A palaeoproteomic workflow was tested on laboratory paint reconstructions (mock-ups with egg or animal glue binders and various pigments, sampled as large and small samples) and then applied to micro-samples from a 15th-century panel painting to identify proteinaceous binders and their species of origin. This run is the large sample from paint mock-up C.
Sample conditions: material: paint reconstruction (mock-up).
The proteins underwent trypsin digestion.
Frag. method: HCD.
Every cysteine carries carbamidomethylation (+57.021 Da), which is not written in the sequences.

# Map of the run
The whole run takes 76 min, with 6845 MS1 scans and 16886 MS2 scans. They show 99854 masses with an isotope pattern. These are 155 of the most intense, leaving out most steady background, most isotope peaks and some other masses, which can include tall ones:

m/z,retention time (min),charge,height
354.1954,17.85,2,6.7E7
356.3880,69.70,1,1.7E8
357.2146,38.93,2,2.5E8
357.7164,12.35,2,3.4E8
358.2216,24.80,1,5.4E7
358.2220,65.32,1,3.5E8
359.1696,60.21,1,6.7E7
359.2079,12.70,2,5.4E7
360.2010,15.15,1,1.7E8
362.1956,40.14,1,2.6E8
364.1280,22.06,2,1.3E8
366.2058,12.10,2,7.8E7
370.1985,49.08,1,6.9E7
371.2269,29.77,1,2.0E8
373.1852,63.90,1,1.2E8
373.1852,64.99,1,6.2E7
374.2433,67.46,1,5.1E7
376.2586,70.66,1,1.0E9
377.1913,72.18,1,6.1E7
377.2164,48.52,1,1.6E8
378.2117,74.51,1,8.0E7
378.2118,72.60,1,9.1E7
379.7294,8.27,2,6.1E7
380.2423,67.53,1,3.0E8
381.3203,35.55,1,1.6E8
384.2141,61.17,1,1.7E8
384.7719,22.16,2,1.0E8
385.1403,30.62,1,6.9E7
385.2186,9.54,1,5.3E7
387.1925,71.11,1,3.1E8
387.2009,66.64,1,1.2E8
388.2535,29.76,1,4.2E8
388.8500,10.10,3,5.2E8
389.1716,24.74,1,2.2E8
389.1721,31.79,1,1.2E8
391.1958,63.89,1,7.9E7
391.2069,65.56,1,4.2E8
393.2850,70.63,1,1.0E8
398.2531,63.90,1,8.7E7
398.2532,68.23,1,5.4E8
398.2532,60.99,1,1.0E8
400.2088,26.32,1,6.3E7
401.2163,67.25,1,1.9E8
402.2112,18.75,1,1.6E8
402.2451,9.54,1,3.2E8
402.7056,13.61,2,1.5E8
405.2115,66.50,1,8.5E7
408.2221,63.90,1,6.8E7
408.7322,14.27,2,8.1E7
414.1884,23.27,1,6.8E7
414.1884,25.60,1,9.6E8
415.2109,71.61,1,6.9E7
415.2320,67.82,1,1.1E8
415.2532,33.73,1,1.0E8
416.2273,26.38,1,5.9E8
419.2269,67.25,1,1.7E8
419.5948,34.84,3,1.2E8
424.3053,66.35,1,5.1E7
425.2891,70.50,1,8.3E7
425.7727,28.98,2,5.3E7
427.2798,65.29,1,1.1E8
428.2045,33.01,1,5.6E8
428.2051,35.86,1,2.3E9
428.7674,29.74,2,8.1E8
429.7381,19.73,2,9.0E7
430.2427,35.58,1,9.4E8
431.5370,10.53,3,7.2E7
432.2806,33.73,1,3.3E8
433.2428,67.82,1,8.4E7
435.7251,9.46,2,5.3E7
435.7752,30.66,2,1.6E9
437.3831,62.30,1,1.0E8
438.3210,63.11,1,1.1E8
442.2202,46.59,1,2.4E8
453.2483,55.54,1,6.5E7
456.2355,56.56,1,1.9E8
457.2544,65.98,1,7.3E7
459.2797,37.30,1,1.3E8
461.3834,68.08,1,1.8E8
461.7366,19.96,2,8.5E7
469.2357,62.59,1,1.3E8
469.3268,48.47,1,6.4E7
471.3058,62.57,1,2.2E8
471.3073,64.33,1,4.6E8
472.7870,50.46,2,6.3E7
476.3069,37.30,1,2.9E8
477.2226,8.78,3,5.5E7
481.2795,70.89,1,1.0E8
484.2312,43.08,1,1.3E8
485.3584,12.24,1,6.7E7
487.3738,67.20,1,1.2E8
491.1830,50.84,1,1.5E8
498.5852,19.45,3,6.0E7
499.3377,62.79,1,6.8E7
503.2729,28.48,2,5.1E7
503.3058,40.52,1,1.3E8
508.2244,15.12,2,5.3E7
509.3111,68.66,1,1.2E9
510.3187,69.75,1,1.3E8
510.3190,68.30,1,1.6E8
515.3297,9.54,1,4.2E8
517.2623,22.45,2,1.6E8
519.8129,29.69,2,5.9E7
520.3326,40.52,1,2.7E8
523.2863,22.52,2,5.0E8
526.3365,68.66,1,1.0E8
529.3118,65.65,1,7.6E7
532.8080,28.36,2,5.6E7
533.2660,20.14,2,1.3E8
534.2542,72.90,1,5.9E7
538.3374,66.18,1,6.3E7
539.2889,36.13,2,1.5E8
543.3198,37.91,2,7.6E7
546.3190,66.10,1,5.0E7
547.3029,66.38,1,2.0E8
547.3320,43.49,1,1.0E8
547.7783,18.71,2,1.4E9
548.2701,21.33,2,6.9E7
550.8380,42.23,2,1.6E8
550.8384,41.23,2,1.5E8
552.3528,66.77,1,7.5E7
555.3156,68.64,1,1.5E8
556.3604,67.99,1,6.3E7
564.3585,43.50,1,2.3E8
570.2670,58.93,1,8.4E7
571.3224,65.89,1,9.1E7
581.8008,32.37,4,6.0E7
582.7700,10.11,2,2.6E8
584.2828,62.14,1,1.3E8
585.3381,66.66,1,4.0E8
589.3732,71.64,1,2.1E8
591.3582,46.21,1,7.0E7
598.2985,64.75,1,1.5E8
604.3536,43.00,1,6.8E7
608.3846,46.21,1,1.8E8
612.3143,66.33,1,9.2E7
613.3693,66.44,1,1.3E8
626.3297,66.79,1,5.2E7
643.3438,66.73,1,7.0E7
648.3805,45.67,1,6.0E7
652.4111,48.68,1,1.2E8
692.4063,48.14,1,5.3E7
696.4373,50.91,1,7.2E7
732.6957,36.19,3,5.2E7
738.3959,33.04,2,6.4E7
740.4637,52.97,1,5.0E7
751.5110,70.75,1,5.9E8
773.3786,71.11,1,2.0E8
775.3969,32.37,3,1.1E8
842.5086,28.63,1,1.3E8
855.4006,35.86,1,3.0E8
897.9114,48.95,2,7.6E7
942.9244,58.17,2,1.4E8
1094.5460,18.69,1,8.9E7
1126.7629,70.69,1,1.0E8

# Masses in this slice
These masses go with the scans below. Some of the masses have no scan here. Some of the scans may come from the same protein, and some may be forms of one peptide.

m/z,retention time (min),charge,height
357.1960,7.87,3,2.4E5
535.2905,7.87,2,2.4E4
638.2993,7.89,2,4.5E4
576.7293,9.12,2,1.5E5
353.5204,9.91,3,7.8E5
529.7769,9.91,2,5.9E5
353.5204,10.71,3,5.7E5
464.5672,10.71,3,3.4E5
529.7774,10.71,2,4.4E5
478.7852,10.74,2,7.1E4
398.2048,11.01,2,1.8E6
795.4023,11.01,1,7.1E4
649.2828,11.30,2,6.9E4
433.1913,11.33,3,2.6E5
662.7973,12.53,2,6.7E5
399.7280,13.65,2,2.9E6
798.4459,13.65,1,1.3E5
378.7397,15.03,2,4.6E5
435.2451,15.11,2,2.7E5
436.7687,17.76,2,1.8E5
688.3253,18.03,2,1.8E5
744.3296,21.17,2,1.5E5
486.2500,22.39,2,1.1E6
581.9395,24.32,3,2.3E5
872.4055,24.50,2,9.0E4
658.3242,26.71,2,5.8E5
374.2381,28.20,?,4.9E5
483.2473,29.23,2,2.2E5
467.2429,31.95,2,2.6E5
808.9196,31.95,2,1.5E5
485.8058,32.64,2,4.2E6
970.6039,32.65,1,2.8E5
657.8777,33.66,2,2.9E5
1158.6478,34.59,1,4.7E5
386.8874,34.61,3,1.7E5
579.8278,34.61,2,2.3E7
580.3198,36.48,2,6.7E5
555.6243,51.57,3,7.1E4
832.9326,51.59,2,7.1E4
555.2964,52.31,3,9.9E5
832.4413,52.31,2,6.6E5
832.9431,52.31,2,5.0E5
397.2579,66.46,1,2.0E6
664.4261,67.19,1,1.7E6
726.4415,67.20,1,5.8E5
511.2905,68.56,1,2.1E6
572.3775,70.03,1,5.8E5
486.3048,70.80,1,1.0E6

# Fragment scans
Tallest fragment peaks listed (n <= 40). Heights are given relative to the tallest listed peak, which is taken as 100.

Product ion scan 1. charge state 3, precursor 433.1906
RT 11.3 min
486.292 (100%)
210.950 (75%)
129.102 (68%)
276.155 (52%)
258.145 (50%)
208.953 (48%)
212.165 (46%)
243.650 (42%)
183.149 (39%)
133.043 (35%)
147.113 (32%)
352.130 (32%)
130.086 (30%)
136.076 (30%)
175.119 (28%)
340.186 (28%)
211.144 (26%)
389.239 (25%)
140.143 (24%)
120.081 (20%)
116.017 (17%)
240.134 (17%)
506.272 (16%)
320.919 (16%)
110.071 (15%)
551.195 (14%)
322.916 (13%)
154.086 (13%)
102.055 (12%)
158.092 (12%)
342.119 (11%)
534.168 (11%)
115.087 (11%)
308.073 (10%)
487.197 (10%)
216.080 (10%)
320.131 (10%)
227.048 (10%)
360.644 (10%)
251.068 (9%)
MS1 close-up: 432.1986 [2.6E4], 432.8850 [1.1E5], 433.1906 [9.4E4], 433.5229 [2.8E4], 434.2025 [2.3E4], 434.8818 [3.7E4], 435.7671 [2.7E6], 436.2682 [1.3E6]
Candidates: {"CM(ox)KDCTPIEK": "very strong, 99%"}
Annotation: 102.055 E immonium; 129.102 y1-H2O; 130.086 y1-NH3; 133.043 a1; 147.113 y1; 243.650 y4++; 258.145 y2-H2O; 276.155 y2; 308.073 b2; 340.186 PIE internal; 389.239 y3; 486.292 y4; 487.197 b4-CH4SO; 534.168 b4-NH3; 551.195 b4

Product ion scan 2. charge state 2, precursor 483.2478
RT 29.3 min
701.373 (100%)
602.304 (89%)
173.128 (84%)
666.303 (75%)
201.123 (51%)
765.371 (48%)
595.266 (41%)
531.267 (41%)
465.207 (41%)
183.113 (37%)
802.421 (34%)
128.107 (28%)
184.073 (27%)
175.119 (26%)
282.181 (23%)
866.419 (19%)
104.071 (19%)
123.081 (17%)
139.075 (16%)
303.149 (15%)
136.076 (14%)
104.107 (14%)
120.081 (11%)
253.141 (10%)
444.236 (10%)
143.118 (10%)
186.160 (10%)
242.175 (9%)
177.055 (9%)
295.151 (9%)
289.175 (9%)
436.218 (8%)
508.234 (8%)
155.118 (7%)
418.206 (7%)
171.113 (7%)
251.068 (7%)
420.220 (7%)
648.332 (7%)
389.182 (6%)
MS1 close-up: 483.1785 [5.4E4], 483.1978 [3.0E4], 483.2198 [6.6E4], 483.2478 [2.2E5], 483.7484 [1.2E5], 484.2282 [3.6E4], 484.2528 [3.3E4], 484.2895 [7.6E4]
Candidates: {"VTVASWM(ox)R": "strong, 95%"}
Annotation: 143.118 VA-CO internal; 171.113 VA internal; 173.128 a2; 175.119 y1; 183.113 b2-H2O; 201.123 b2; 282.181 b3-H2O; 444.236 y3-CH4SO; 508.234 y3; 531.267 y4-CH4SO; 595.266 y4; 602.304 y5-CH4SO; 666.303 y5; 701.373 y6-CH4SO; 765.371 y6; 802.421 y7-CH4SO; 866.419 y7

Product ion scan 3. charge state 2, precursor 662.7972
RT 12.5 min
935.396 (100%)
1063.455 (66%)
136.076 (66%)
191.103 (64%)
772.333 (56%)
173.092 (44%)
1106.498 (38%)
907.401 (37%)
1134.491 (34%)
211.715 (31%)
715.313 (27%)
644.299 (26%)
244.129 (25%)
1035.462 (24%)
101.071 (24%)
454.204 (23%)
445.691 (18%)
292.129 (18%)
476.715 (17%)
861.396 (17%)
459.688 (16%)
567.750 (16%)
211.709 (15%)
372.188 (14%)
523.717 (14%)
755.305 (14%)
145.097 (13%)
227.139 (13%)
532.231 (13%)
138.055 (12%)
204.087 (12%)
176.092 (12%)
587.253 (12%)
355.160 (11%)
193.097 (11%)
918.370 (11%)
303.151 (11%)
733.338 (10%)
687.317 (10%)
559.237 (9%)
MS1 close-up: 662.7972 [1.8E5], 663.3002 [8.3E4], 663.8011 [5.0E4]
Candidates: {"SDNRNQGYQATA": "very strong, 99%"}
Annotation: 101.071 Q immonium; 136.076 Y immonium; 173.092 y2-H2O; 191.103 y2; 244.129 y3-H2O; 292.129 YQ internal; 372.188 y4-H2O; 459.688 b8-NH3++; 523.717 b9-NH3++; 532.231 b9++; 559.237 b10-NH3++; 567.750 b10++; 587.253 b5; 687.317 a6; 715.313 b6; 755.305 b7-NH3; 772.333 b7; 907.401 a8; 918.370 b8-NH3; 935.396 b8; 1035.462 a9; 1063.455 b9; 1106.498 a10; 1134.491 b10

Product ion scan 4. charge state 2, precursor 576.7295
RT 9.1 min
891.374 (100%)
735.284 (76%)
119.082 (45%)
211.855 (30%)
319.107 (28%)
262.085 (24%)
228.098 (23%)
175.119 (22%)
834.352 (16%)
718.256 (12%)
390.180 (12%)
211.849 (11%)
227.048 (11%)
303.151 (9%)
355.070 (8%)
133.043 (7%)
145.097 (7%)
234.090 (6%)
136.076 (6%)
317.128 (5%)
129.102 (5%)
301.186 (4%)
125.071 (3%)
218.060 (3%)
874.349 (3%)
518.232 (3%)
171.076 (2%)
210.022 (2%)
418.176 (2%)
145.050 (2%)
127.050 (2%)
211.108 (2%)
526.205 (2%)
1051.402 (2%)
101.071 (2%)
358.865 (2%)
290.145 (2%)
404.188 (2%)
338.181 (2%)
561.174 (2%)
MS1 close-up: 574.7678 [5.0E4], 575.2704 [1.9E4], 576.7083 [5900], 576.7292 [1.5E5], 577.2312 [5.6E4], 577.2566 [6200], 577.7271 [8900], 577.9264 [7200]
Candidates: {"TCGVCGNNDR": "very strong, 99%"}
Annotation: 133.043 C(cam) immonium; 175.119 y1; 218.060 CG internal; 234.090 a2; 262.085 b2; 290.145 y2; 317.128 CGV internal; 319.107 b3; 390.180 a4; 404.188 y3; 418.176 b4; 518.232 y4; 526.205 y9++; 718.256 y6-NH3; 735.284 y6; 834.352 y7; 874.349 y8-NH3; 891.374 y8; 1051.402 y9

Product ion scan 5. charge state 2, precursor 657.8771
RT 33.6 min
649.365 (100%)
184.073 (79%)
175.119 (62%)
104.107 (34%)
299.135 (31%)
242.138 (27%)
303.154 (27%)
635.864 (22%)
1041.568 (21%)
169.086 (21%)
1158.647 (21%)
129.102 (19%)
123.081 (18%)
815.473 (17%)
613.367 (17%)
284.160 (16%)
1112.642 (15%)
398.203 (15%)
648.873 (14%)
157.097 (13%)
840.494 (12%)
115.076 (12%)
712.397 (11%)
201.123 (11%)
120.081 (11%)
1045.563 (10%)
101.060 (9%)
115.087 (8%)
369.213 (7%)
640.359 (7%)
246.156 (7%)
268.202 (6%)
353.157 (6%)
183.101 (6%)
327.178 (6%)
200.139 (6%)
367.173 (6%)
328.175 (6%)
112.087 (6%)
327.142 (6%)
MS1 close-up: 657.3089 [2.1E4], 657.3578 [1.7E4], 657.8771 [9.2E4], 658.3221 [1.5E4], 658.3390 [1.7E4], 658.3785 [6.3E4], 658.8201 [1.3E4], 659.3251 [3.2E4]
Candidates: {"RLTELLNSNVR": "very strong, 99%"}
Annotation: 112.087 R-NH3 immonium; 175.119 y1; 613.367 b5; 648.873 precursor-H2O++; 649.365 precursor-NH3++; 815.473 y7; 840.494 b7; 1041.568 b9; 1045.563 y9; 1158.647 y10

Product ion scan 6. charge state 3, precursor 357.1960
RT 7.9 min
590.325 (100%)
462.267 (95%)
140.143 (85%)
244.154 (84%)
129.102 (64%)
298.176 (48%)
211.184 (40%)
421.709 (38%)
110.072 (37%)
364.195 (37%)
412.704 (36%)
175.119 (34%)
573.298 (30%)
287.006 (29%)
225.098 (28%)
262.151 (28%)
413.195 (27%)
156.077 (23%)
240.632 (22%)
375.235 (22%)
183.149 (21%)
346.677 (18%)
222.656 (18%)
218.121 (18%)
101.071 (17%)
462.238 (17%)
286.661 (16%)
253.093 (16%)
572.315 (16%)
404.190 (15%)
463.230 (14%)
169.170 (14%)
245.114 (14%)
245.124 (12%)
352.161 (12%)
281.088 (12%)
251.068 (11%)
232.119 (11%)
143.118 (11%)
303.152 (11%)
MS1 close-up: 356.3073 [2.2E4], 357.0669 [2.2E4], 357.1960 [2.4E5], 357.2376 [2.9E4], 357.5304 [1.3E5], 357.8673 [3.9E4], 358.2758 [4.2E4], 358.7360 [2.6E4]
Candidates: {"KVDHQSLSR": "very strong, 99%"}
Annotation: 101.071 Q immonium; 110.072 H immonium; 175.119 y1; 225.098 DH-CO internal; 232.119 b4-NH3++; 240.632 b4++; 245.124 y2-NH3; 253.093 DH internal; 262.151 y2; 286.661 y5-H2O++; 352.161 VDH internal; 364.195 y6++; 375.235 y3; 412.704 y7-H2O++; 413.195 y7-NH3++; 421.709 y7++; 462.267 y4; 463.230 b4-NH3; 572.315 y5-H2O; 573.298 y5-NH3; 590.325 y5

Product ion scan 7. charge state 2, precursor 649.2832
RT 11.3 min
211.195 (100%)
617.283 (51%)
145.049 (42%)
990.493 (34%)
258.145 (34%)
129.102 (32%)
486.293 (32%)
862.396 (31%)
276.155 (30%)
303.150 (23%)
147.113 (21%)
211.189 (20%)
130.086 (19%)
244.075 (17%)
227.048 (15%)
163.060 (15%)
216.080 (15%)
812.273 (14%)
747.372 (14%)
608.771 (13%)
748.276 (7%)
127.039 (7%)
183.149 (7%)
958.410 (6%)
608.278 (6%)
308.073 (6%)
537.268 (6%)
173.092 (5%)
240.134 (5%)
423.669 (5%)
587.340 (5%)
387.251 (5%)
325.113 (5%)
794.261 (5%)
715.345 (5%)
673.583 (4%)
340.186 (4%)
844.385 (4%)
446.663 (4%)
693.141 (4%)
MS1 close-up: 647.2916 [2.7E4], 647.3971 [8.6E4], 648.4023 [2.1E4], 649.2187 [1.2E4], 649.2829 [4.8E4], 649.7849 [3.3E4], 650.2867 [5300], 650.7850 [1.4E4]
Same neutral mass as scan 1, at another charge and at about the same time. Recurring here: scan 1's b2, y1, y2 and y4.
Candidates: {"CM(ox)KDCTPIEK": "very strong, 99%"}
Annotation: 129.102 y1-H2O; 130.086 y1-NH3; 147.113 y1; 244.075 b2-CH4SO; 258.145 y2-H2O; 276.155 y2; 308.073 b2; 340.186 PIE internal; 486.293 y4; 587.340 y5; 617.283 precursor-CH4SO++; 747.372 y6; 748.276 b6-CH4SO; 794.261 b6-H2O; 812.273 b6; 844.385 y7-H2O; 862.396 y7; 958.410 b8-CH4SO; 990.493 y8

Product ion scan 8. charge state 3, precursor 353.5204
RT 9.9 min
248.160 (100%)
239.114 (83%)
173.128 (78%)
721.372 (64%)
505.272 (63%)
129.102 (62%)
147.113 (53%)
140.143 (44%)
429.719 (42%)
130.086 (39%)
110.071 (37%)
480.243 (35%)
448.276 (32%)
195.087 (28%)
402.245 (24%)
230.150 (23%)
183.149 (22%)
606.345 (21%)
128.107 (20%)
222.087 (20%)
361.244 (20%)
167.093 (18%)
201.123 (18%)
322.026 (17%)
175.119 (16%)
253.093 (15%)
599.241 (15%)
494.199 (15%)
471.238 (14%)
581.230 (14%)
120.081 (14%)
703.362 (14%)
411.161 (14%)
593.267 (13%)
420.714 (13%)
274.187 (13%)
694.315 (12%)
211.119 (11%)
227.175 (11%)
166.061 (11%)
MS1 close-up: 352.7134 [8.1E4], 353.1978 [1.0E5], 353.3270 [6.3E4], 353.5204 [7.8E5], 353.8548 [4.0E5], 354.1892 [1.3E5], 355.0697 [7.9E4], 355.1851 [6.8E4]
Candidates: {"VTHN(deam)GTSITK": "very strong, 99%"}
Annotation: 110.071 H immonium; 129.102 y1-H2O; 130.086 y1-NH3; 147.113 y1; 173.128 a2; 201.123 b2; 211.119 TH-CO internal; 230.150 y2-H2O; 239.114 TH internal; 248.160 y2; 253.093 HN(deam) internal; 361.244 y3; 411.161 THN(deam)G internal; 420.714 y8-H2O++; 429.719 y8++; 448.276 y4; 471.238 y9-H2O++; 480.243 y9++; 593.267 b6-H2O; 606.345 y6; 703.362 y7-H2O; 721.372 y7

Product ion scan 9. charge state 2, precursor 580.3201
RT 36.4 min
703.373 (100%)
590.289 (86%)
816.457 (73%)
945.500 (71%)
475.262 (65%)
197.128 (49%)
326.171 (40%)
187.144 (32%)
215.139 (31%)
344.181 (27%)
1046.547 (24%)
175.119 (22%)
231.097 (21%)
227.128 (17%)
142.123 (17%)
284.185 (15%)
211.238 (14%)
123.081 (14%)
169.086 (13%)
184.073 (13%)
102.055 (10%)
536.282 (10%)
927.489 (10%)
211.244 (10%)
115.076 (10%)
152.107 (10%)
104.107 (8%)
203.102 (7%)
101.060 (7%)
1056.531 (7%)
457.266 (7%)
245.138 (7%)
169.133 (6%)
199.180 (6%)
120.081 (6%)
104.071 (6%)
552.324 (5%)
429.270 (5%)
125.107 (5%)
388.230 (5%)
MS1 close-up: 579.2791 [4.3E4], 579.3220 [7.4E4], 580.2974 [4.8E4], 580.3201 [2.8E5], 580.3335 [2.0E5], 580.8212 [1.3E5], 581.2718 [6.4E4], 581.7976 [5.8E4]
Candidates: {"LTELLN(deam)SNVR": "very strong, 99%"}
Annotation: 102.055 E immonium; 175.119 y1; 187.144 a2; 197.128 b2-H2O; 203.102 TE-CO internal; 215.139 b2; 231.097 TE internal; 326.171 b3-H2O; 344.181 b3; 388.230 y3; 429.270 a4; 457.266 b4; 475.262 y4; 590.289 y5; 703.373 y6; 816.457 y7; 927.489 y8-H2O; 945.500 y8; 1046.547 y9

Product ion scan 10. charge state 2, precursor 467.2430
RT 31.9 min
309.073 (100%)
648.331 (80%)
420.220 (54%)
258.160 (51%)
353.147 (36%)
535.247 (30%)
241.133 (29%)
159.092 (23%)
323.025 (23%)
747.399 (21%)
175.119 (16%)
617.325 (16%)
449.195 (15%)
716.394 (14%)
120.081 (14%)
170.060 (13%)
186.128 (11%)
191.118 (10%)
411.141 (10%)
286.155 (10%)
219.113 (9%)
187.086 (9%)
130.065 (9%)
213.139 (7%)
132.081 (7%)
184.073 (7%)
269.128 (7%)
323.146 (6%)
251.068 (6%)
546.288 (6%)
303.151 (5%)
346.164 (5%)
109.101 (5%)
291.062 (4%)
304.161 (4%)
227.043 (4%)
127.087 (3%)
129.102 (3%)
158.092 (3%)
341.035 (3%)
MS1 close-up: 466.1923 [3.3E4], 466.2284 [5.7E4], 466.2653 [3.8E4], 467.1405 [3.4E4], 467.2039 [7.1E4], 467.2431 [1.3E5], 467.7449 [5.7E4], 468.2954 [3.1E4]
Candidates: {"WVIDGSTR": "very strong, 99%"}
Annotation: 158.092 y1-NH3; 159.092 W immonium; 175.119 y1; 258.160 a2; 286.155 b2; 420.220 y4; 535.247 y5; 648.331 y6; 747.399 y7

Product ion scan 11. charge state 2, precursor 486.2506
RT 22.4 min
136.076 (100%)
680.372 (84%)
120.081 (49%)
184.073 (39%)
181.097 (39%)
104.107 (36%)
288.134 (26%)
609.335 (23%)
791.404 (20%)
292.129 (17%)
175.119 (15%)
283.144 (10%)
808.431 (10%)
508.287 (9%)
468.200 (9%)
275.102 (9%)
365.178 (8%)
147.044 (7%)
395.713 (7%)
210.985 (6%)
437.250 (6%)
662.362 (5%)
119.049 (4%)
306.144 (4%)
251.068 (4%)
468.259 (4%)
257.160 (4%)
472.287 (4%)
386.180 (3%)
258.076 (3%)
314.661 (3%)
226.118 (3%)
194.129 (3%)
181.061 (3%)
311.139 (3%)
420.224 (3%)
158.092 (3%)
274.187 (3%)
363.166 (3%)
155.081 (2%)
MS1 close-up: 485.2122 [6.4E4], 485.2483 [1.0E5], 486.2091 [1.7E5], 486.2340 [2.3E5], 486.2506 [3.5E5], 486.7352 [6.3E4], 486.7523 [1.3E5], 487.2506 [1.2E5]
Candidates: {"YQATAYVR": "very strong, 99%"}
Annotation: 136.076 Y immonium; 158.092 y1-NH3; 175.119 y1; 257.160 y2-NH3; 274.187 y2; 275.102 b2-NH3; 292.129 b2; 363.166 b3; 395.713 y7-H2O++; 420.224 y3-NH3; 437.250 y3; 508.287 y4; 609.335 y5; 662.362 y6-H2O; 680.372 y6; 791.404 y7-NH3; 808.431 y7

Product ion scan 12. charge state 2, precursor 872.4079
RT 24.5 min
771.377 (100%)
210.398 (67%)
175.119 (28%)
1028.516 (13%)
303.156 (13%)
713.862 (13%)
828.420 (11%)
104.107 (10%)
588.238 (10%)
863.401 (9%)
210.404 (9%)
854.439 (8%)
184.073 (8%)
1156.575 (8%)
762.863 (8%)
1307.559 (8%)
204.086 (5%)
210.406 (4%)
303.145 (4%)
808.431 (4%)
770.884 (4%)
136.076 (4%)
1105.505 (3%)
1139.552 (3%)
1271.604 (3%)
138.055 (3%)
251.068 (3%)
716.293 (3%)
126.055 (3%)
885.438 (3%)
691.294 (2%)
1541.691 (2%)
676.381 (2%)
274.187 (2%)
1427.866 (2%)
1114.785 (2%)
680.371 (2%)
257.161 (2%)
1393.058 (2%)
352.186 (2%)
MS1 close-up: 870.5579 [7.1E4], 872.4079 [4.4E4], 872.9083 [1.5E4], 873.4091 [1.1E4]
Relative to scan 11, the neutral mass is about 772.31 Da heavier. Recurring here: that scan's y1, y2, y6 and y7.
Candidates: {"SDNRN(deam)QGYQATAYVR": "moderate, 75%", "SDN(deam)RNQGYQATAYVR": "very weak, 20%"}
The fragments leave the site open.
Annotation, assuming the first: 136.076 Y immonium; 175.119 y1; 257.161 y2-NH3; 274.187 y2; 588.238 b5; 680.371 y6; 716.293 b6; 762.863 y13-NH3++; 771.377 y13++; 808.431 y7; 863.401 precursor-H2O++; 1028.516 y9; 1139.552 y10-NH3; 1156.575 y10; 1271.604 y11; 1307.559 b12

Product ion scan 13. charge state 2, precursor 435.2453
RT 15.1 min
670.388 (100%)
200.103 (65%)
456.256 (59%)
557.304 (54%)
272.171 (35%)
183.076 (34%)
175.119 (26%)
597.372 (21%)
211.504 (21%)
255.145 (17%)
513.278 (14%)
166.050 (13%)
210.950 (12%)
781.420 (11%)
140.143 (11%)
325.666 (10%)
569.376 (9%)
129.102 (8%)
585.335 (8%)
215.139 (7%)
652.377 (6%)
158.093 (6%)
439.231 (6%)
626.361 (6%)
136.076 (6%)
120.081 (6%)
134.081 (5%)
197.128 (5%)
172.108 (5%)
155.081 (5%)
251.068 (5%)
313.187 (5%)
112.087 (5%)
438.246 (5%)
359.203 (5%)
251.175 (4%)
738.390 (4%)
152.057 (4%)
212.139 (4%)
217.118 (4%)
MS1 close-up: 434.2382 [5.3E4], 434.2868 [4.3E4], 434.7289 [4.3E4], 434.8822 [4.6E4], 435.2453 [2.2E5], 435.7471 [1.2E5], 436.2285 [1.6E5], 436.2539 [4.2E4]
Candidates: {"AQITPSPR": "very strong, 99%"}
Annotation: 112.087 R-NH3 immonium; 158.093 y1-NH3; 172.108 a2; 175.119 y1; 183.076 b2-NH3; 197.128 IT-H2O internal; 200.103 b2; 215.139 IT internal; 255.145 y2-NH3; 272.171 y2; 313.187 b3; 359.203 y3; 438.246 y4-H2O; 439.231 y4-NH3; 456.256 y4; 557.304 y5; 652.377 y6-H2O; 670.388 y6; 781.420 y7-NH3

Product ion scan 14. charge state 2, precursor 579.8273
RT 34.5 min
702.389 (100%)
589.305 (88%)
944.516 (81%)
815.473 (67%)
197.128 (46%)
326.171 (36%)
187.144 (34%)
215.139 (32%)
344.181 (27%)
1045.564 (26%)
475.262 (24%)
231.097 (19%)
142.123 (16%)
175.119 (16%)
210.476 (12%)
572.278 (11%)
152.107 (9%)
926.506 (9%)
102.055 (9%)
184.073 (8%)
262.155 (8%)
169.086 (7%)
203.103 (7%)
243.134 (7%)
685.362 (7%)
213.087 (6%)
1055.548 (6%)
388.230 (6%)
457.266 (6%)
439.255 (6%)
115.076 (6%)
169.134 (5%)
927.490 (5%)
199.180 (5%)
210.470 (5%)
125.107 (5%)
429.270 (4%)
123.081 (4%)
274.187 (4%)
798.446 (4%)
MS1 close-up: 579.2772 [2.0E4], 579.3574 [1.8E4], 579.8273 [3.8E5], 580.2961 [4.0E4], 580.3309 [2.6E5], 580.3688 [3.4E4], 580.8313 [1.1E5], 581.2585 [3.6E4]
Relative to scan 9, this peptide measures about 0.99 Da lighter. Shared peaks include scan 9's b2, b3, b4, y1, y3 and y4. Shifted by that mass: scan 9's y5 to 589.305, y6 to 702.389, y7 to 815.473, y8 to 944.516, y9 to 1045.564.
Candidates: {"LTELLNSNVR": "very strong, 99%"}
Annotation: 102.055 E immonium; 175.119 y1; 187.144 a2; 197.128 b2-H2O; 203.103 TE-CO internal; 213.087 TE-H2O internal; 215.139 b2; 231.097 TE internal; 243.134 EL internal; 274.187 y2; 326.171 b3-H2O; 344.181 b3; 388.230 y3; 429.270 a4; 439.255 b4-H2O; 457.266 b4; 475.262 y4; 572.278 y5-NH3; 589.305 y5; 685.362 y6-NH3; 702.389 y6; 798.446 y7-NH3; 815.473 y7; 926.506 y8-H2O; 927.490 y8-NH3; 944.516 y8; 1045.564 y9

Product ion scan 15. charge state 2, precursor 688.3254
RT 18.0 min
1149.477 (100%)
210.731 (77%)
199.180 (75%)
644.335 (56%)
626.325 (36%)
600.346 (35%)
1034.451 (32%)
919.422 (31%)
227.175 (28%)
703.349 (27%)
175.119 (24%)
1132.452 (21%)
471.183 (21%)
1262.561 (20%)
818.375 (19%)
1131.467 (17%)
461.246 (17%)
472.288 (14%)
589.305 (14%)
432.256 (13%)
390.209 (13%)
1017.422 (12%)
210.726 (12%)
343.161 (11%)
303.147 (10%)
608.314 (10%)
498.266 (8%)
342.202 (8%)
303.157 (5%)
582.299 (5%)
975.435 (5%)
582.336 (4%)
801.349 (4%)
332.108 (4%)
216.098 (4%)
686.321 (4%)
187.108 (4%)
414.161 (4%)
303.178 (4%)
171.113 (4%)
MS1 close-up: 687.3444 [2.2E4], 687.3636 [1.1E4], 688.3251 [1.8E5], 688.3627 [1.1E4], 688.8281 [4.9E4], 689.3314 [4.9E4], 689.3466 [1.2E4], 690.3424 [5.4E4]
Candidates: {"ILDDTDNQATRN": "very strong, 99%"}
Annotation: 199.180 a2; 227.175 b2; 332.108 DDT internal; 342.202 b3; 390.209 y3; 461.246 y4; 589.305 y5; 686.321 y6-NH3; 703.349 y6; 801.349 y7-NH3; 818.375 y7; 919.422 y8; 1017.422 y9-NH3; 1034.451 y9; 1131.467 y10-H2O; 1132.452 y10-NH3; 1149.477 y10; 1262.561 y11

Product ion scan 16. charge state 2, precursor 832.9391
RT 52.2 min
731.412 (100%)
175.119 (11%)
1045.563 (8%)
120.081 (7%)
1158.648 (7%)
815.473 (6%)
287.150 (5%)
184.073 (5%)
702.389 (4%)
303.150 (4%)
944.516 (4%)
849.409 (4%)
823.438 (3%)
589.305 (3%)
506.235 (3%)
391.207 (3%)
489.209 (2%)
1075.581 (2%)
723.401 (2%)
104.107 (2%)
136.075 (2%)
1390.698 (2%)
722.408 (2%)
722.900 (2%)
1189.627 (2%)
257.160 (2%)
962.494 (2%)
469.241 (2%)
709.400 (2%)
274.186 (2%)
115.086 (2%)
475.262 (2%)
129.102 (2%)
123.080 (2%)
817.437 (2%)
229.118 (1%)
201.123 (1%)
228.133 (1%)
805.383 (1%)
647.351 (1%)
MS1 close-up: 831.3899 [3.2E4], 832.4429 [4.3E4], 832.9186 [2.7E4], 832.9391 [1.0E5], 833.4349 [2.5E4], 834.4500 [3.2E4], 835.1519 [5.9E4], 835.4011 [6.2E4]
Candidates: {"SDFRLTELLNSNVR isolated at M+1": "very strong, 99%"}
Annotation: 120.081 F immonium; 175.119 y1; 228.133 LN internal; 257.160 y2-NH3; 274.186 y2; 475.262 y4; 489.209 b4-NH3; 506.235 b4; 589.305 y5; 702.389 y6; 722.408 y12-H2O++; 722.900 y12-NH3++; 723.401 y12-NH3++ isotope; 731.412 y12++; 815.473 y7; 823.438 precursor-H2O++; 849.409 b7; 944.516 y8; 962.494 b8; 1045.563 y9; 1075.581 b9; 1158.648 y10; 1189.627 b10; 1390.698 b12

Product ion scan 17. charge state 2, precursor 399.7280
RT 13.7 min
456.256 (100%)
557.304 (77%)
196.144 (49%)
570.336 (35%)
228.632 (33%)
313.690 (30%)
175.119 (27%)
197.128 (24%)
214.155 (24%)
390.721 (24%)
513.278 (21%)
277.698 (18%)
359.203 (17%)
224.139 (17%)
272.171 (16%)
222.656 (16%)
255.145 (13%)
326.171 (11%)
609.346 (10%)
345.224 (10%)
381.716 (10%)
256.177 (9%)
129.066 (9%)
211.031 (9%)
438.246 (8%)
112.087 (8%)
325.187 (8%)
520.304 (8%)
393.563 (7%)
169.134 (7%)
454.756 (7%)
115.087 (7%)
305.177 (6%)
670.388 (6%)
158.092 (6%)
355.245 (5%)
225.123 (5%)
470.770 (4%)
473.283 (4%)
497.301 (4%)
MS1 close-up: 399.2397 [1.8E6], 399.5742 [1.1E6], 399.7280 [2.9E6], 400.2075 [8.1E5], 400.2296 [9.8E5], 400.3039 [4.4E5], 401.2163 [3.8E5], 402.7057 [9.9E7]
Against scan 13, the neutral mass is about 71.03 Da lighter. The peaks in common include scan 13's y1, y2, y3, y4, y5 and y6.
Candidates: {"QITPSPR": "strong, 95%"}
Annotation: 112.087 R-NH3 immonium; 158.092 y1-NH3; 175.119 y1; 214.155 a2; 224.139 b2-H2O; 225.123 b2-NH3; 228.632 y4++; 255.145 y2-NH3; 272.171 y2; 325.187 b3-H2O; 326.171 b3-NH3; 359.203 y3; 390.721 precursor-H2O++; 438.246 y4-H2O; 456.256 y4; 557.304 y5; 670.388 y6

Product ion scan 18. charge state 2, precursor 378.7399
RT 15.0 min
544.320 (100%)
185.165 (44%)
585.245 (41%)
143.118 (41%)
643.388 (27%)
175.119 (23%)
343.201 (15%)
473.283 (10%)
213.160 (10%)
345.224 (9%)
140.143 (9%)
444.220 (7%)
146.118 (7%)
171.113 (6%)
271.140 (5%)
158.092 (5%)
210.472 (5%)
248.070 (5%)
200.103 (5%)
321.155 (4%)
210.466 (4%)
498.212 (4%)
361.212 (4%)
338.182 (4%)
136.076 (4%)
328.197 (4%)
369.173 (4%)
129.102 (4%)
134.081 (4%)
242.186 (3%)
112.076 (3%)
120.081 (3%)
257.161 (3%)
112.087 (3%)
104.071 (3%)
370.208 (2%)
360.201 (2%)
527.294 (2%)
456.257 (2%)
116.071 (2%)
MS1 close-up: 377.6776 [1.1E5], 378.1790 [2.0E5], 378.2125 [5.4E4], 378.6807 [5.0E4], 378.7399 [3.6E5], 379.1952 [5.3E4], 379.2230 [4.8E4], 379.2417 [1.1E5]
Candidates: {"IVAQAVR": "very strong, 99%"}
Annotation: 112.087 R-NH3 immonium; 143.118 VA-CO internal; 158.092 y1-NH3; 171.113 VA internal; 175.119 y1; 185.165 a2; 200.103 AQ internal; 213.160 b2; 257.161 y2-NH3; 271.140 AQA internal; 328.197 y3-NH3; 345.224 y3; 370.208 VAQA internal; 456.257 y4-NH3; 473.283 y4; 527.294 y5-NH3; 544.320 y5; 643.388 y6

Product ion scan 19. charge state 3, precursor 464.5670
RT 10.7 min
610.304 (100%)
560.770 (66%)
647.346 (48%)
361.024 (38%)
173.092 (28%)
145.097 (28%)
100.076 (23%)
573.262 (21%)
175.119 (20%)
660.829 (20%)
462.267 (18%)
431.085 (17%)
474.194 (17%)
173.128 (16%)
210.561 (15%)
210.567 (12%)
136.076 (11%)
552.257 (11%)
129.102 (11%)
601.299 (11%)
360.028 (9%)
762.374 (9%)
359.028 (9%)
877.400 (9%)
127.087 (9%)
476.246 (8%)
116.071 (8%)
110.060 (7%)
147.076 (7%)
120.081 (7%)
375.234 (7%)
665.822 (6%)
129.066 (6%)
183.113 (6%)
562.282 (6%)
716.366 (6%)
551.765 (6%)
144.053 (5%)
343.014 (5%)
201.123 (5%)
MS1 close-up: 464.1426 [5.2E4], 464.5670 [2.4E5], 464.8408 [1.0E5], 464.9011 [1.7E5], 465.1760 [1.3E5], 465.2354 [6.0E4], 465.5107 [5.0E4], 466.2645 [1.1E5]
Candidates: {"ATVSRDDGQSTVR": "moderate, 75%"}
Annotation: 145.097 a2; 173.092 b2; 173.128 TV-CO internal; 175.119 y1; 183.113 TV-H2O internal; 201.123 TV internal; 375.234 y3; 462.267 y4; 474.194 SRDD internal; 551.765 y10-H2O++; 552.257 y10-NH3++; 560.770 y10++; 601.299 y11-H2O++; 610.304 y11++; 647.346 y6; 660.829 y12++; 762.374 y7; 877.400 y8

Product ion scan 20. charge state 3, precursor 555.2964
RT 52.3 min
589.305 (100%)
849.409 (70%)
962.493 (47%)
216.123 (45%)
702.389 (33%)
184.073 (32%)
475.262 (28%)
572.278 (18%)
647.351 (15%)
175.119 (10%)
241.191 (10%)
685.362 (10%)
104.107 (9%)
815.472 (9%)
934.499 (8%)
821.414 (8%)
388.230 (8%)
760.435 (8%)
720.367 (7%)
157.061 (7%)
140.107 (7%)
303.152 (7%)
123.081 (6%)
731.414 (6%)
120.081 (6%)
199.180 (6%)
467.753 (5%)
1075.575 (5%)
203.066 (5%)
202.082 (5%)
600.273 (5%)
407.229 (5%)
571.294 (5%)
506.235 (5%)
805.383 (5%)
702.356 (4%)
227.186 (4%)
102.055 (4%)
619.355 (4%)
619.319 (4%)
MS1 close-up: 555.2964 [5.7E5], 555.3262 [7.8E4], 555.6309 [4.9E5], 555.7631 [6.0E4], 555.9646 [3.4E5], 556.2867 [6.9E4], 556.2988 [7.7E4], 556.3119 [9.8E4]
Compared with scan 5, this peptide measures about 349.13 Da heavier. Shared peaks include that scan's y1 and y7. Shifted by that mass: scan 5's b5 to 962.493 (b8 here).
Candidates: {"SDFRLTELLNSNVR": "very strong, 99%"}
Annotation: 102.055 E immonium; 120.081 F immonium; 175.119 y1; 184.073 NS-H2O internal; 202.082 NS internal; 203.066 b2; 388.230 y3; 475.262 y4; 506.235 b4; 571.294 y5-H2O; 572.278 y5-NH3; 589.305 y5; 619.319 b5; 685.362 y6-NH3; 702.356 b6-H2O; 702.389 y6; 720.367 b6; 731.414 y12++; 815.472 y7; 821.414 a7; 849.409 b7; 934.499 a8; 962.493 b8; 1075.575 b9

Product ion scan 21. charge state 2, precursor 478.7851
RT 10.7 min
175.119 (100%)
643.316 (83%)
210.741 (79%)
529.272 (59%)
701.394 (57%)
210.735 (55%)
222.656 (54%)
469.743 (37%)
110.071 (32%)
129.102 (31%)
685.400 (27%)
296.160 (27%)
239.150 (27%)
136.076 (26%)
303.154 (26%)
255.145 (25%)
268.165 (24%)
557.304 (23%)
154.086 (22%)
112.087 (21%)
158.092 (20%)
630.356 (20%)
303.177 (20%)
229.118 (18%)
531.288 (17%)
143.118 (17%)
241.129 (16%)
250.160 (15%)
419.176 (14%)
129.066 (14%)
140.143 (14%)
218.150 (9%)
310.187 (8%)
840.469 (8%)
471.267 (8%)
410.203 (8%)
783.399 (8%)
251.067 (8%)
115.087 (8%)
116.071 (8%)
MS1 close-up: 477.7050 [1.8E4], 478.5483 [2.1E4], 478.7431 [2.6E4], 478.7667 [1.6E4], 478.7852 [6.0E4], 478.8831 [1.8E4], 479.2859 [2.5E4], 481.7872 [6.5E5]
Candidates: {"VRAVATSPR": "very strong, 99%"}
Annotation: 112.087 R-NH3 immonium; 158.092 y1-NH3; 175.119 y1; 239.150 b2-NH3; 255.145 y2-NH3; 310.187 b3-NH3; 531.288 y5; 630.356 y6; 685.400 b7; 701.394 y7; 840.469 y8-NH3

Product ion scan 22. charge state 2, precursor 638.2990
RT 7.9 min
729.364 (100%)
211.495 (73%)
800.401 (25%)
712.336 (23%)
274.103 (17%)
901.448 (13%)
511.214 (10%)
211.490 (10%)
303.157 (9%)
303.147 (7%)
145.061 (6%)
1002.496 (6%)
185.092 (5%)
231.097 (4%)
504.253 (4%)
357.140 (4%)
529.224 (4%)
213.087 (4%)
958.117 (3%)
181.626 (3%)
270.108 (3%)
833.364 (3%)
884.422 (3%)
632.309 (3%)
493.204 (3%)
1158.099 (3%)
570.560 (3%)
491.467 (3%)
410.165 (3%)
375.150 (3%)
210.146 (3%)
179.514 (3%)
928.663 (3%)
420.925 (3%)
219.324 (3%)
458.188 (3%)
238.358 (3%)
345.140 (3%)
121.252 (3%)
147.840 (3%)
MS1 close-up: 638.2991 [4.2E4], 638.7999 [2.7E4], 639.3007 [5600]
Candidates: {"SGETTAPQRQSN": "very strong, 99%"}
Annotation: 145.061 b2; 213.087 ET-H2O internal; 231.097 ET internal; 274.103 b3; 357.140 b4-H2O; 375.150 b4; 458.188 b5-H2O; 504.253 y4; 529.224 b6-H2O; 632.309 y5; 712.336 y6-NH3; 729.364 y6; 800.401 y7; 884.422 y8-NH3; 901.448 y8; 1002.496 y9

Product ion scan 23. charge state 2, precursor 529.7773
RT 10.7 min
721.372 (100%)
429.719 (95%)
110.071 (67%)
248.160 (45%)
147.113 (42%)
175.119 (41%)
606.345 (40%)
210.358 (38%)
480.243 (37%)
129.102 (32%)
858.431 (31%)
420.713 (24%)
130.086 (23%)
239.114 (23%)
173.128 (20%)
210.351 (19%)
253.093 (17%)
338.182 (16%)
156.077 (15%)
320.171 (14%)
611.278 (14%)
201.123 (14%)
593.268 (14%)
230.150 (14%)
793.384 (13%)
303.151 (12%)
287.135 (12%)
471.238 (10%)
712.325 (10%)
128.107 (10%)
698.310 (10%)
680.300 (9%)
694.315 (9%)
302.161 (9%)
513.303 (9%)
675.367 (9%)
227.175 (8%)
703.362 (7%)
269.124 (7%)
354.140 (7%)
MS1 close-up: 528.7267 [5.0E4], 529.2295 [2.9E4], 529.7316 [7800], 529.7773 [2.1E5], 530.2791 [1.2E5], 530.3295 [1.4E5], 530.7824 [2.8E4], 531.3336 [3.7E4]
The same neutral mass as scan 8, in a different charge state. Shared peaks include that scan's b2, y1, y2, y6, y7, y8++ and y9++.
Candidates: {"VTHN(deam)GTSITK": "very strong, 99%"}
Annotation: 110.071 H immonium; 129.102 y1-H2O; 130.086 y1-NH3; 147.113 y1; 173.128 a2; 201.123 b2; 230.150 y2-H2O; 239.114 TH internal; 248.160 y2; 253.093 HN(deam) internal; 320.171 b3-H2O; 338.182 b3; 354.140 THN(deam) internal; 420.713 y8-H2O++; 429.719 y8++; 471.238 y9-H2O++; 480.243 y9++; 593.268 b6-H2O; 606.345 y6; 611.278 b6; 680.300 b7-H2O; 698.310 b7; 703.362 y7-H2O; 721.372 y7; 793.384 b8-H2O; 858.431 y8

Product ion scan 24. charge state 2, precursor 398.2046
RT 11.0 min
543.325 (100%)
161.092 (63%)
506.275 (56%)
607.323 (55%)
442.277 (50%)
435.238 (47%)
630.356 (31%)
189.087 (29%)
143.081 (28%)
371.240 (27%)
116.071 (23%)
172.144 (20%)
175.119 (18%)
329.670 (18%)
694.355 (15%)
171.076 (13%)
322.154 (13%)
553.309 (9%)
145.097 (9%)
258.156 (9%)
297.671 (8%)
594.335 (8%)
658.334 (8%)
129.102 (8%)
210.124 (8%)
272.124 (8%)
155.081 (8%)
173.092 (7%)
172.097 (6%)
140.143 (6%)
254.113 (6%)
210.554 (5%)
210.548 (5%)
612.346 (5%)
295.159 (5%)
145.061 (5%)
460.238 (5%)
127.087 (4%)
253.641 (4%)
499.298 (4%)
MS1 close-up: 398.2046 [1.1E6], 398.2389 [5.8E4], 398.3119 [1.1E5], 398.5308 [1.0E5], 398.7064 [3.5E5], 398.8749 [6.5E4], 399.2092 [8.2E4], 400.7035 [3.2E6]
Candidates: {"TSTALM(ox)R": "very strong, 99%"}
Annotation: 145.097 TA-CO internal; 155.081 TA-H2O internal; 161.092 a2; 171.076 b2-H2O; 173.092 TA internal; 175.119 y1; 189.087 b2; 253.641 y4++; 258.156 y2-CH4SO; 272.124 b3-H2O; 295.159 y5-H2O++; 322.154 y2; 371.240 y3-CH4SO; 435.238 y3; 442.277 y4-CH4SO; 506.275 y4; 543.325 y5-CH4SO; 607.323 y5; 630.356 y6-CH4SO; 694.355 y6

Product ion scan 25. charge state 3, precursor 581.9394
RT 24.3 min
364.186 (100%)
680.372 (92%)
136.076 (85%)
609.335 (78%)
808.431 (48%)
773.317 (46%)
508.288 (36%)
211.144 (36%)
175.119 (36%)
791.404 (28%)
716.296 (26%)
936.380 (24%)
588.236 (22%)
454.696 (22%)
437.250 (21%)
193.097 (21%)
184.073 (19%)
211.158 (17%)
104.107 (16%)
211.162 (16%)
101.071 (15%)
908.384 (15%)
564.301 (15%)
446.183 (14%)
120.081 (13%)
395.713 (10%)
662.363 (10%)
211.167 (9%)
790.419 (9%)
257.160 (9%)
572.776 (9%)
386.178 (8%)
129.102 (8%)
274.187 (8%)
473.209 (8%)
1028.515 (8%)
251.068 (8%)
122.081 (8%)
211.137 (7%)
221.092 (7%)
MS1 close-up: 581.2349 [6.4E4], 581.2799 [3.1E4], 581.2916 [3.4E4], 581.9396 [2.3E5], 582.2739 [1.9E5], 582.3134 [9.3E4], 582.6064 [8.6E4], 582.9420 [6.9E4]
Relative to scan 11, this peptide measures about 772.31 Da heavier. Recurring here: scan 11's y1, y2, y3, y4, y5, y6 and y7.
Candidates: {"SDNRN(deam)QGYQATAYVR": "strong, 85%", "SDN(deam)RNQGYQATAYVR": "very weak, 5%"}
The fragments leave the site open.
Annotation, assuming the first: 101.071 Q immonium; 136.076 Y immonium; 175.119 y1; 193.097 GY-CO internal; 221.092 GY internal; 257.160 y2-NH3; 274.187 y2; 386.178 DNR internal; 395.713 y7-H2O++; 437.250 y3; 473.209 b4; 508.288 y4; 588.236 b5; 609.335 y5; 662.363 y6-H2O; 680.372 y6; 716.296 b6; 773.317 b7; 790.419 y7-H2O; 791.404 y7-NH3; 808.431 y7; 908.384 a8; 936.380 b8; 1028.515 y9

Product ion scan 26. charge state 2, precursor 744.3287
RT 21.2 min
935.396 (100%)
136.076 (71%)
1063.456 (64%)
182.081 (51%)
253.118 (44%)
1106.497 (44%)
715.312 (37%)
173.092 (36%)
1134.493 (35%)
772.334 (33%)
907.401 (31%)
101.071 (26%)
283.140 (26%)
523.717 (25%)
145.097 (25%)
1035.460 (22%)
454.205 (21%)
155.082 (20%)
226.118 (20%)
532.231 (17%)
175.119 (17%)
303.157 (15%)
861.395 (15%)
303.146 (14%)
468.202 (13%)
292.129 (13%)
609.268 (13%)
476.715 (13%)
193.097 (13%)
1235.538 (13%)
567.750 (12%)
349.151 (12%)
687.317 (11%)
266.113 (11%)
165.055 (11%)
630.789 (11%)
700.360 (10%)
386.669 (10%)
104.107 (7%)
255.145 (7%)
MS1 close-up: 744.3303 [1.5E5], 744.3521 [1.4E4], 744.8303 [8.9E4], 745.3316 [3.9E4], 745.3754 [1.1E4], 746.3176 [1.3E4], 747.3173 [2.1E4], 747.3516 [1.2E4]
Relative to scan 3, the neutral mass is about 163.06 Da heavier. Recurring here: that scan's b6, b7, b8, b9, b9++, b10 and b10++.
Candidates: {"SDNRNQGYQATAY": "very strong, 99%"}
Annotation: 101.071 Q immonium; 136.076 Y immonium; 145.097 AT-CO internal; 155.082 AT-H2O internal; 173.092 AT internal; 182.081 y1; 253.118 y2; 292.129 YQ internal; 349.151 b6-H2O++; 386.669 b7++; 468.202 b8++; 523.717 b9-NH3++; 532.231 b9++; 567.750 b10++; 609.268 b11-H2O++; 687.317 a6; 715.312 b6; 772.334 b7; 907.401 a8; 935.396 b8; 1035.460 a9; 1063.456 b9; 1106.497 a10; 1134.493 b10; 1235.538 b11

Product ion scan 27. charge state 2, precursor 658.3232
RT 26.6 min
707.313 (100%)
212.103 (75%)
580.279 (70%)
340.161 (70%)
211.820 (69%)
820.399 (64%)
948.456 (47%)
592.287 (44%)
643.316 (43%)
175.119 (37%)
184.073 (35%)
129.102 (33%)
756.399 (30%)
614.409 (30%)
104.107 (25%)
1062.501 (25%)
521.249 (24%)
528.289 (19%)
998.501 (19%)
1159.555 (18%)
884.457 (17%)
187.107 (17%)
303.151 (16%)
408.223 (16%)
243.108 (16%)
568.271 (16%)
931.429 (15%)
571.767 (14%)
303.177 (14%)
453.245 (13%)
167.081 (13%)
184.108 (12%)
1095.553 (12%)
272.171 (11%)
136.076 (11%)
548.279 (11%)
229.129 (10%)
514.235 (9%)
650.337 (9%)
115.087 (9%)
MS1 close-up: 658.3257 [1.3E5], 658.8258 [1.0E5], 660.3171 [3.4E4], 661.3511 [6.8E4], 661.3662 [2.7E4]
Candidates: {"GVPNQLDAAM(ox)AGR": "very strong, 99%"}
Annotation: 129.102 a2; 175.119 y1; 184.108 PN-CO internal; 212.103 PN internal; 243.108 NQ internal; 303.177 y3; 340.161 PNQ internal; 453.245 PNQL internal; 521.249 y5; 528.289 y6-CH4SO; 548.279 y11-CH4SO++; 568.271 PNQLD internal; 571.767 y11-NH3++; 580.279 y11++; 592.287 y6; 643.316 y7-CH4SO; 707.313 y7; 756.399 y8-CH4SO; 820.399 y8; 884.457 y9-CH4SO; 931.429 y9-NH3; 948.456 y9; 998.501 y10-CH4SO; 1062.501 y10; 1095.553 y11-CH4SO; 1159.555 y11

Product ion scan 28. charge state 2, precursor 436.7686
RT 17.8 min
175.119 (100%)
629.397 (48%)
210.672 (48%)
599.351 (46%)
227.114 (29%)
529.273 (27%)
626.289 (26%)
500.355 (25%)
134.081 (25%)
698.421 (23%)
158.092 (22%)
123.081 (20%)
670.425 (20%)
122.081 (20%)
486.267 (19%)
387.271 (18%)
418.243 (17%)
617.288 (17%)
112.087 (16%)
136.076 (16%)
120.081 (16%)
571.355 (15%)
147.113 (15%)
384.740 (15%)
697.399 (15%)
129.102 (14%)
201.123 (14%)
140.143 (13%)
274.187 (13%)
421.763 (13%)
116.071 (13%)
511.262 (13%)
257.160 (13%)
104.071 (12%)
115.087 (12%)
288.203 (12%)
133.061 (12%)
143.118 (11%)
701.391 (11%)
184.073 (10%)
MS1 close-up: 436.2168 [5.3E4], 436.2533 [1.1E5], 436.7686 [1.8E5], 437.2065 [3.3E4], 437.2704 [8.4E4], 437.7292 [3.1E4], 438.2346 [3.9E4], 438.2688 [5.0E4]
Candidates: {"SRELIVR": "very strong, 99%"}
Annotation: 112.087 R-NH3 immonium; 158.092 y1-NH3; 175.119 y1; 227.114 b2-NH3; 257.160 y2-NH3; 274.187 y2; 384.740 y6-NH3++; 387.271 y3; 486.267 b4; 500.355 y4; 571.355 a5; 599.351 b5; 629.397 y5; 670.425 a6; 698.421 b6

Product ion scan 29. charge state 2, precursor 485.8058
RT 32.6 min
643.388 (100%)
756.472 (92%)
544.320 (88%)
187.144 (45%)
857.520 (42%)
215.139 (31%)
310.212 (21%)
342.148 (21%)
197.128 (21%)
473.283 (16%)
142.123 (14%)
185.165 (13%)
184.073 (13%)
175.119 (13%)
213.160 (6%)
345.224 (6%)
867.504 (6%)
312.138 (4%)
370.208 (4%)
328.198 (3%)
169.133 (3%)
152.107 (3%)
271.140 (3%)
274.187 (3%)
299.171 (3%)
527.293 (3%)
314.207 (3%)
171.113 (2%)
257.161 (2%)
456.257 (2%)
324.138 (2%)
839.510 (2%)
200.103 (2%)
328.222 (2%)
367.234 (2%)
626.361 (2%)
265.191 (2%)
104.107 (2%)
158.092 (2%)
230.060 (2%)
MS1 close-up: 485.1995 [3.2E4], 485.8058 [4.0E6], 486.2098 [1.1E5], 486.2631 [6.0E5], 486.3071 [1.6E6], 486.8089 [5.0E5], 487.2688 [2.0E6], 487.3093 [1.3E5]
Compared with scan 18, this peptide measures about 214.13 Da heavier. Shared peaks include scan 18's y1, y3, y4, y5 and y6.
Candidates: {"ITIVAQAVR": "very strong, 99%"}
Annotation: 158.092 y1-NH3; 171.113 VA internal; 175.119 y1; 185.165 IV-CO internal; 187.144 a2; 197.128 b2-H2O; 200.103 AQ internal; 213.160 IV internal; 215.139 b2; 257.161 y2-NH3; 271.140 AQA internal; 274.187 y2; 299.171 VAQ internal; 310.212 b3-H2O; 314.207 TIV internal; 328.198 y3-NH3; 328.222 b3; 345.224 y3; 370.208 VAQA internal; 456.257 y4-NH3; 473.283 y4; 527.293 y5-NH3; 544.320 y5; 626.361 y6-NH3; 643.388 y6; 756.472 y7; 839.510 y8-H2O; 857.520 y8

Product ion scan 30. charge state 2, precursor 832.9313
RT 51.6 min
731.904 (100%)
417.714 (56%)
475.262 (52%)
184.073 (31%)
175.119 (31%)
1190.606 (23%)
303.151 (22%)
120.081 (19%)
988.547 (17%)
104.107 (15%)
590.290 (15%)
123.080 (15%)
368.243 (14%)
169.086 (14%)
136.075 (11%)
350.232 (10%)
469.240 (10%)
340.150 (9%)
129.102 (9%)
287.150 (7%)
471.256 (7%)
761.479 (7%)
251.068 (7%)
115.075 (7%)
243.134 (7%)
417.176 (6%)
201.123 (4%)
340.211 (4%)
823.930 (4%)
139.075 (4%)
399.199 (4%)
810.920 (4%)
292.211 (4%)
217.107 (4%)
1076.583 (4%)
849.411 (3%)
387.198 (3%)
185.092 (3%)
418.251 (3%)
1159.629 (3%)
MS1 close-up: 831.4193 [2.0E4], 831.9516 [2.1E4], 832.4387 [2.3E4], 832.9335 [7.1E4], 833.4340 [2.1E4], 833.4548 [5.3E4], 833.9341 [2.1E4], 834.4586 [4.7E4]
Relative to scan 20, the neutral mass is about 0.98 Da heavier. Recurring here: scan 20's b7, y1 and y4. Moved by the same mass, divided by the ion's charge: scan 20's y5 to 590.290, y12++ to 731.904.
Candidates: {"SDFRLTELLN(deam)SNVR": "strong, 85%"}
Annotation: 120.081 F immonium; 175.119 y1; 243.134 EL internal; 475.262 y4; 590.290 y5; 731.904 y12++; 823.930 precursor-H2O++; 849.411 b7; 1159.629 y10; 1190.606 b10

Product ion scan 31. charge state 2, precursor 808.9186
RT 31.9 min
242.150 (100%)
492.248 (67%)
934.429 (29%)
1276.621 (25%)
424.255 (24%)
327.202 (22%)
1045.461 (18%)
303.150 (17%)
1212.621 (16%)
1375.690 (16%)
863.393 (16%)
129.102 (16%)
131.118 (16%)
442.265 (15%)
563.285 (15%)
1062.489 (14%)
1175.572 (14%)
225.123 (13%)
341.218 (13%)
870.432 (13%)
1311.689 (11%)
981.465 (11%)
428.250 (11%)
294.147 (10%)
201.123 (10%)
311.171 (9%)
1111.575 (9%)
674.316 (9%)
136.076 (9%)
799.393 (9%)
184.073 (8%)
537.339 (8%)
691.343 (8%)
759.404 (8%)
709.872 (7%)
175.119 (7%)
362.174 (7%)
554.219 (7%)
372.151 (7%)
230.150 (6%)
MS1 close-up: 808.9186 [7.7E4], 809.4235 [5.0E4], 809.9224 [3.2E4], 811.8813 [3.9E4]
Candidates: {"IQVTIQAGDQAPTKM(ox)": "very strong, 99%"}
Annotation: 201.123 VT internal; 225.123 b2-NH3; 230.150 y2-CH4SO; 242.150 b2; 294.147 y2; 327.202 PTK internal; 341.218 b3; 372.151 QAGD internal; 424.255 b4-H2O; 428.250 y4-CH4SO; 442.265 b4; 492.248 y4; 537.339 b5-H2O; 563.285 y5; 674.316 y6-NH3; 691.343 y6; 799.393 y8-CH4SO; 863.393 y8; 870.432 y9-CH4SO; 934.429 y9; 1045.461 y10-NH3; 1062.489 y10; 1111.575 y11-CH4SO; 1175.572 y11; 1212.621 y12-CH4SO; 1276.621 y12; 1311.689 y13-CH4SO; 1375.690 y13

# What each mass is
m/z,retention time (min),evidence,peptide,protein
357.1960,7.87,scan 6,KVDHQSLSR,VTG1
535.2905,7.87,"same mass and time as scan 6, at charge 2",KVDHQSLSR,VTG1
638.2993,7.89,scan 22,SGETTAPQRQSN,Ig lambda chain C region (P20763)
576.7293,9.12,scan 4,TCGVCGNNDR,VTG1
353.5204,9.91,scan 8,VTHN(deam)GTSITK,Ig lambda chain C region (P20763)
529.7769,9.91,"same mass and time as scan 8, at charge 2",VTHN(deam)GTSITK,Ig lambda chain C region (P20763)
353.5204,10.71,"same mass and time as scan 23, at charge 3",VTHN(deam)GTSITK,Ig lambda chain C region (P20763)
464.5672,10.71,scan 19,ATVSRDDGQSTVR (uncertain),-
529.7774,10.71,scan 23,VTHN(deam)GTSITK,Ig lambda chain C region (P20763)
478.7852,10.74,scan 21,VRAVATSPR,VTG1
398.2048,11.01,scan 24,TSTALM(ox)R,VTG1
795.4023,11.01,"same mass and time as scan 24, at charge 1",TSTALM(ox)R,VTG1
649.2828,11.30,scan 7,CM(ox)KDCTPIEK,VTG1
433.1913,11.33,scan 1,CM(ox)KDCTPIEK,VTG1
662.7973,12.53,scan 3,SDNRNQGYQATA,VTG1
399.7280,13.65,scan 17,QITPSPR,VTG1 (or a close relative)
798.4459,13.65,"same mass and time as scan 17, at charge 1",QITPSPR,VTG1 (or a close relative)
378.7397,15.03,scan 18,IVAQAVR,VTG1
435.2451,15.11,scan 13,AQITPSPR,VTG1
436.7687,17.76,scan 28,SRELIVR,VTG1
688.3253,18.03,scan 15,ILDDTDNQATRN,VTG1
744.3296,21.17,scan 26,SDNRNQGYQATAY,VTG1
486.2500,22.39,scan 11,YQATAYVR,VTG1
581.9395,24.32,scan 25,SDNRN(deam)QGYQATAYVR (site uncertain),VTG1
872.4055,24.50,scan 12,SDNRN(deam)QGYQATAYVR (site uncertain),VTG1
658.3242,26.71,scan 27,GVPNQLDAAM(ox)AGR,VTN
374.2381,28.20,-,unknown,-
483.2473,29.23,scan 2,VTVASWM(ox)R,VTG1
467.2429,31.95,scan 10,WVIDGSTR,Ig lambda chain C region (P20763)
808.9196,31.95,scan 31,IQVTIQAGDQAPTKM(ox),VTG1
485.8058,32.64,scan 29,ITIVAQAVR,VTG1
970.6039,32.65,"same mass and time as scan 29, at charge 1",ITIVAQAVR,VTG1
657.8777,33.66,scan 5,RLTELLNSNVR,VTG1
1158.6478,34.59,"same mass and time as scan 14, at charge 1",LTELLNSNVR,VTG1
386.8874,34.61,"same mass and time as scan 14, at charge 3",LTELLNSNVR,VTG1
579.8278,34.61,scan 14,LTELLNSNVR,VTG1
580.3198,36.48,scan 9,LTELLN(deam)SNVR,VTG1
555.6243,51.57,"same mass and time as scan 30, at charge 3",SDFRLTELLN(deam)SNVR,VTG1
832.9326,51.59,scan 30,SDFRLTELLN(deam)SNVR,VTG1
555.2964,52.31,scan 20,SDFRLTELLNSNVR,VTG1
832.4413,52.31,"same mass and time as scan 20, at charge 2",SDFRLTELLNSNVR,VTG1
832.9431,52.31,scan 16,SDFRLTELLNSNVR isolated at M+1,VTG1
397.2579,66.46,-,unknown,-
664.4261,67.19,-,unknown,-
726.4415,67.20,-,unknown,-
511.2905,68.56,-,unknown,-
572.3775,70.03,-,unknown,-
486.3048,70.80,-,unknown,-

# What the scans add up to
- Scans 1, 2, 3, 4, 5, 6, 7, 9, 11, 12, 13, 14, 15, 16, 17, 18, 20, 21, 24, 25, 26, 28, 29, 30 and 31: 20 peptides of Vitellogenin-1 (VTG1, P87498, Gallus gallus). These scans cover residues 819-840, 1041-1055, 1081-1092, 1442-1465, 1544-1550, 1570-1583, 1685-1693, 1767-1774, 1777-1786 and 1852-1861 of its 1912 residues. 1 of the peptides could also come from a close relative.
- Scans 8, 10, 22 and 23: 3 peptides of Ig lambda chain C region (P20763, Gallus gallus). These scans cover residues 42-61 and 87-96 of its 103 residues.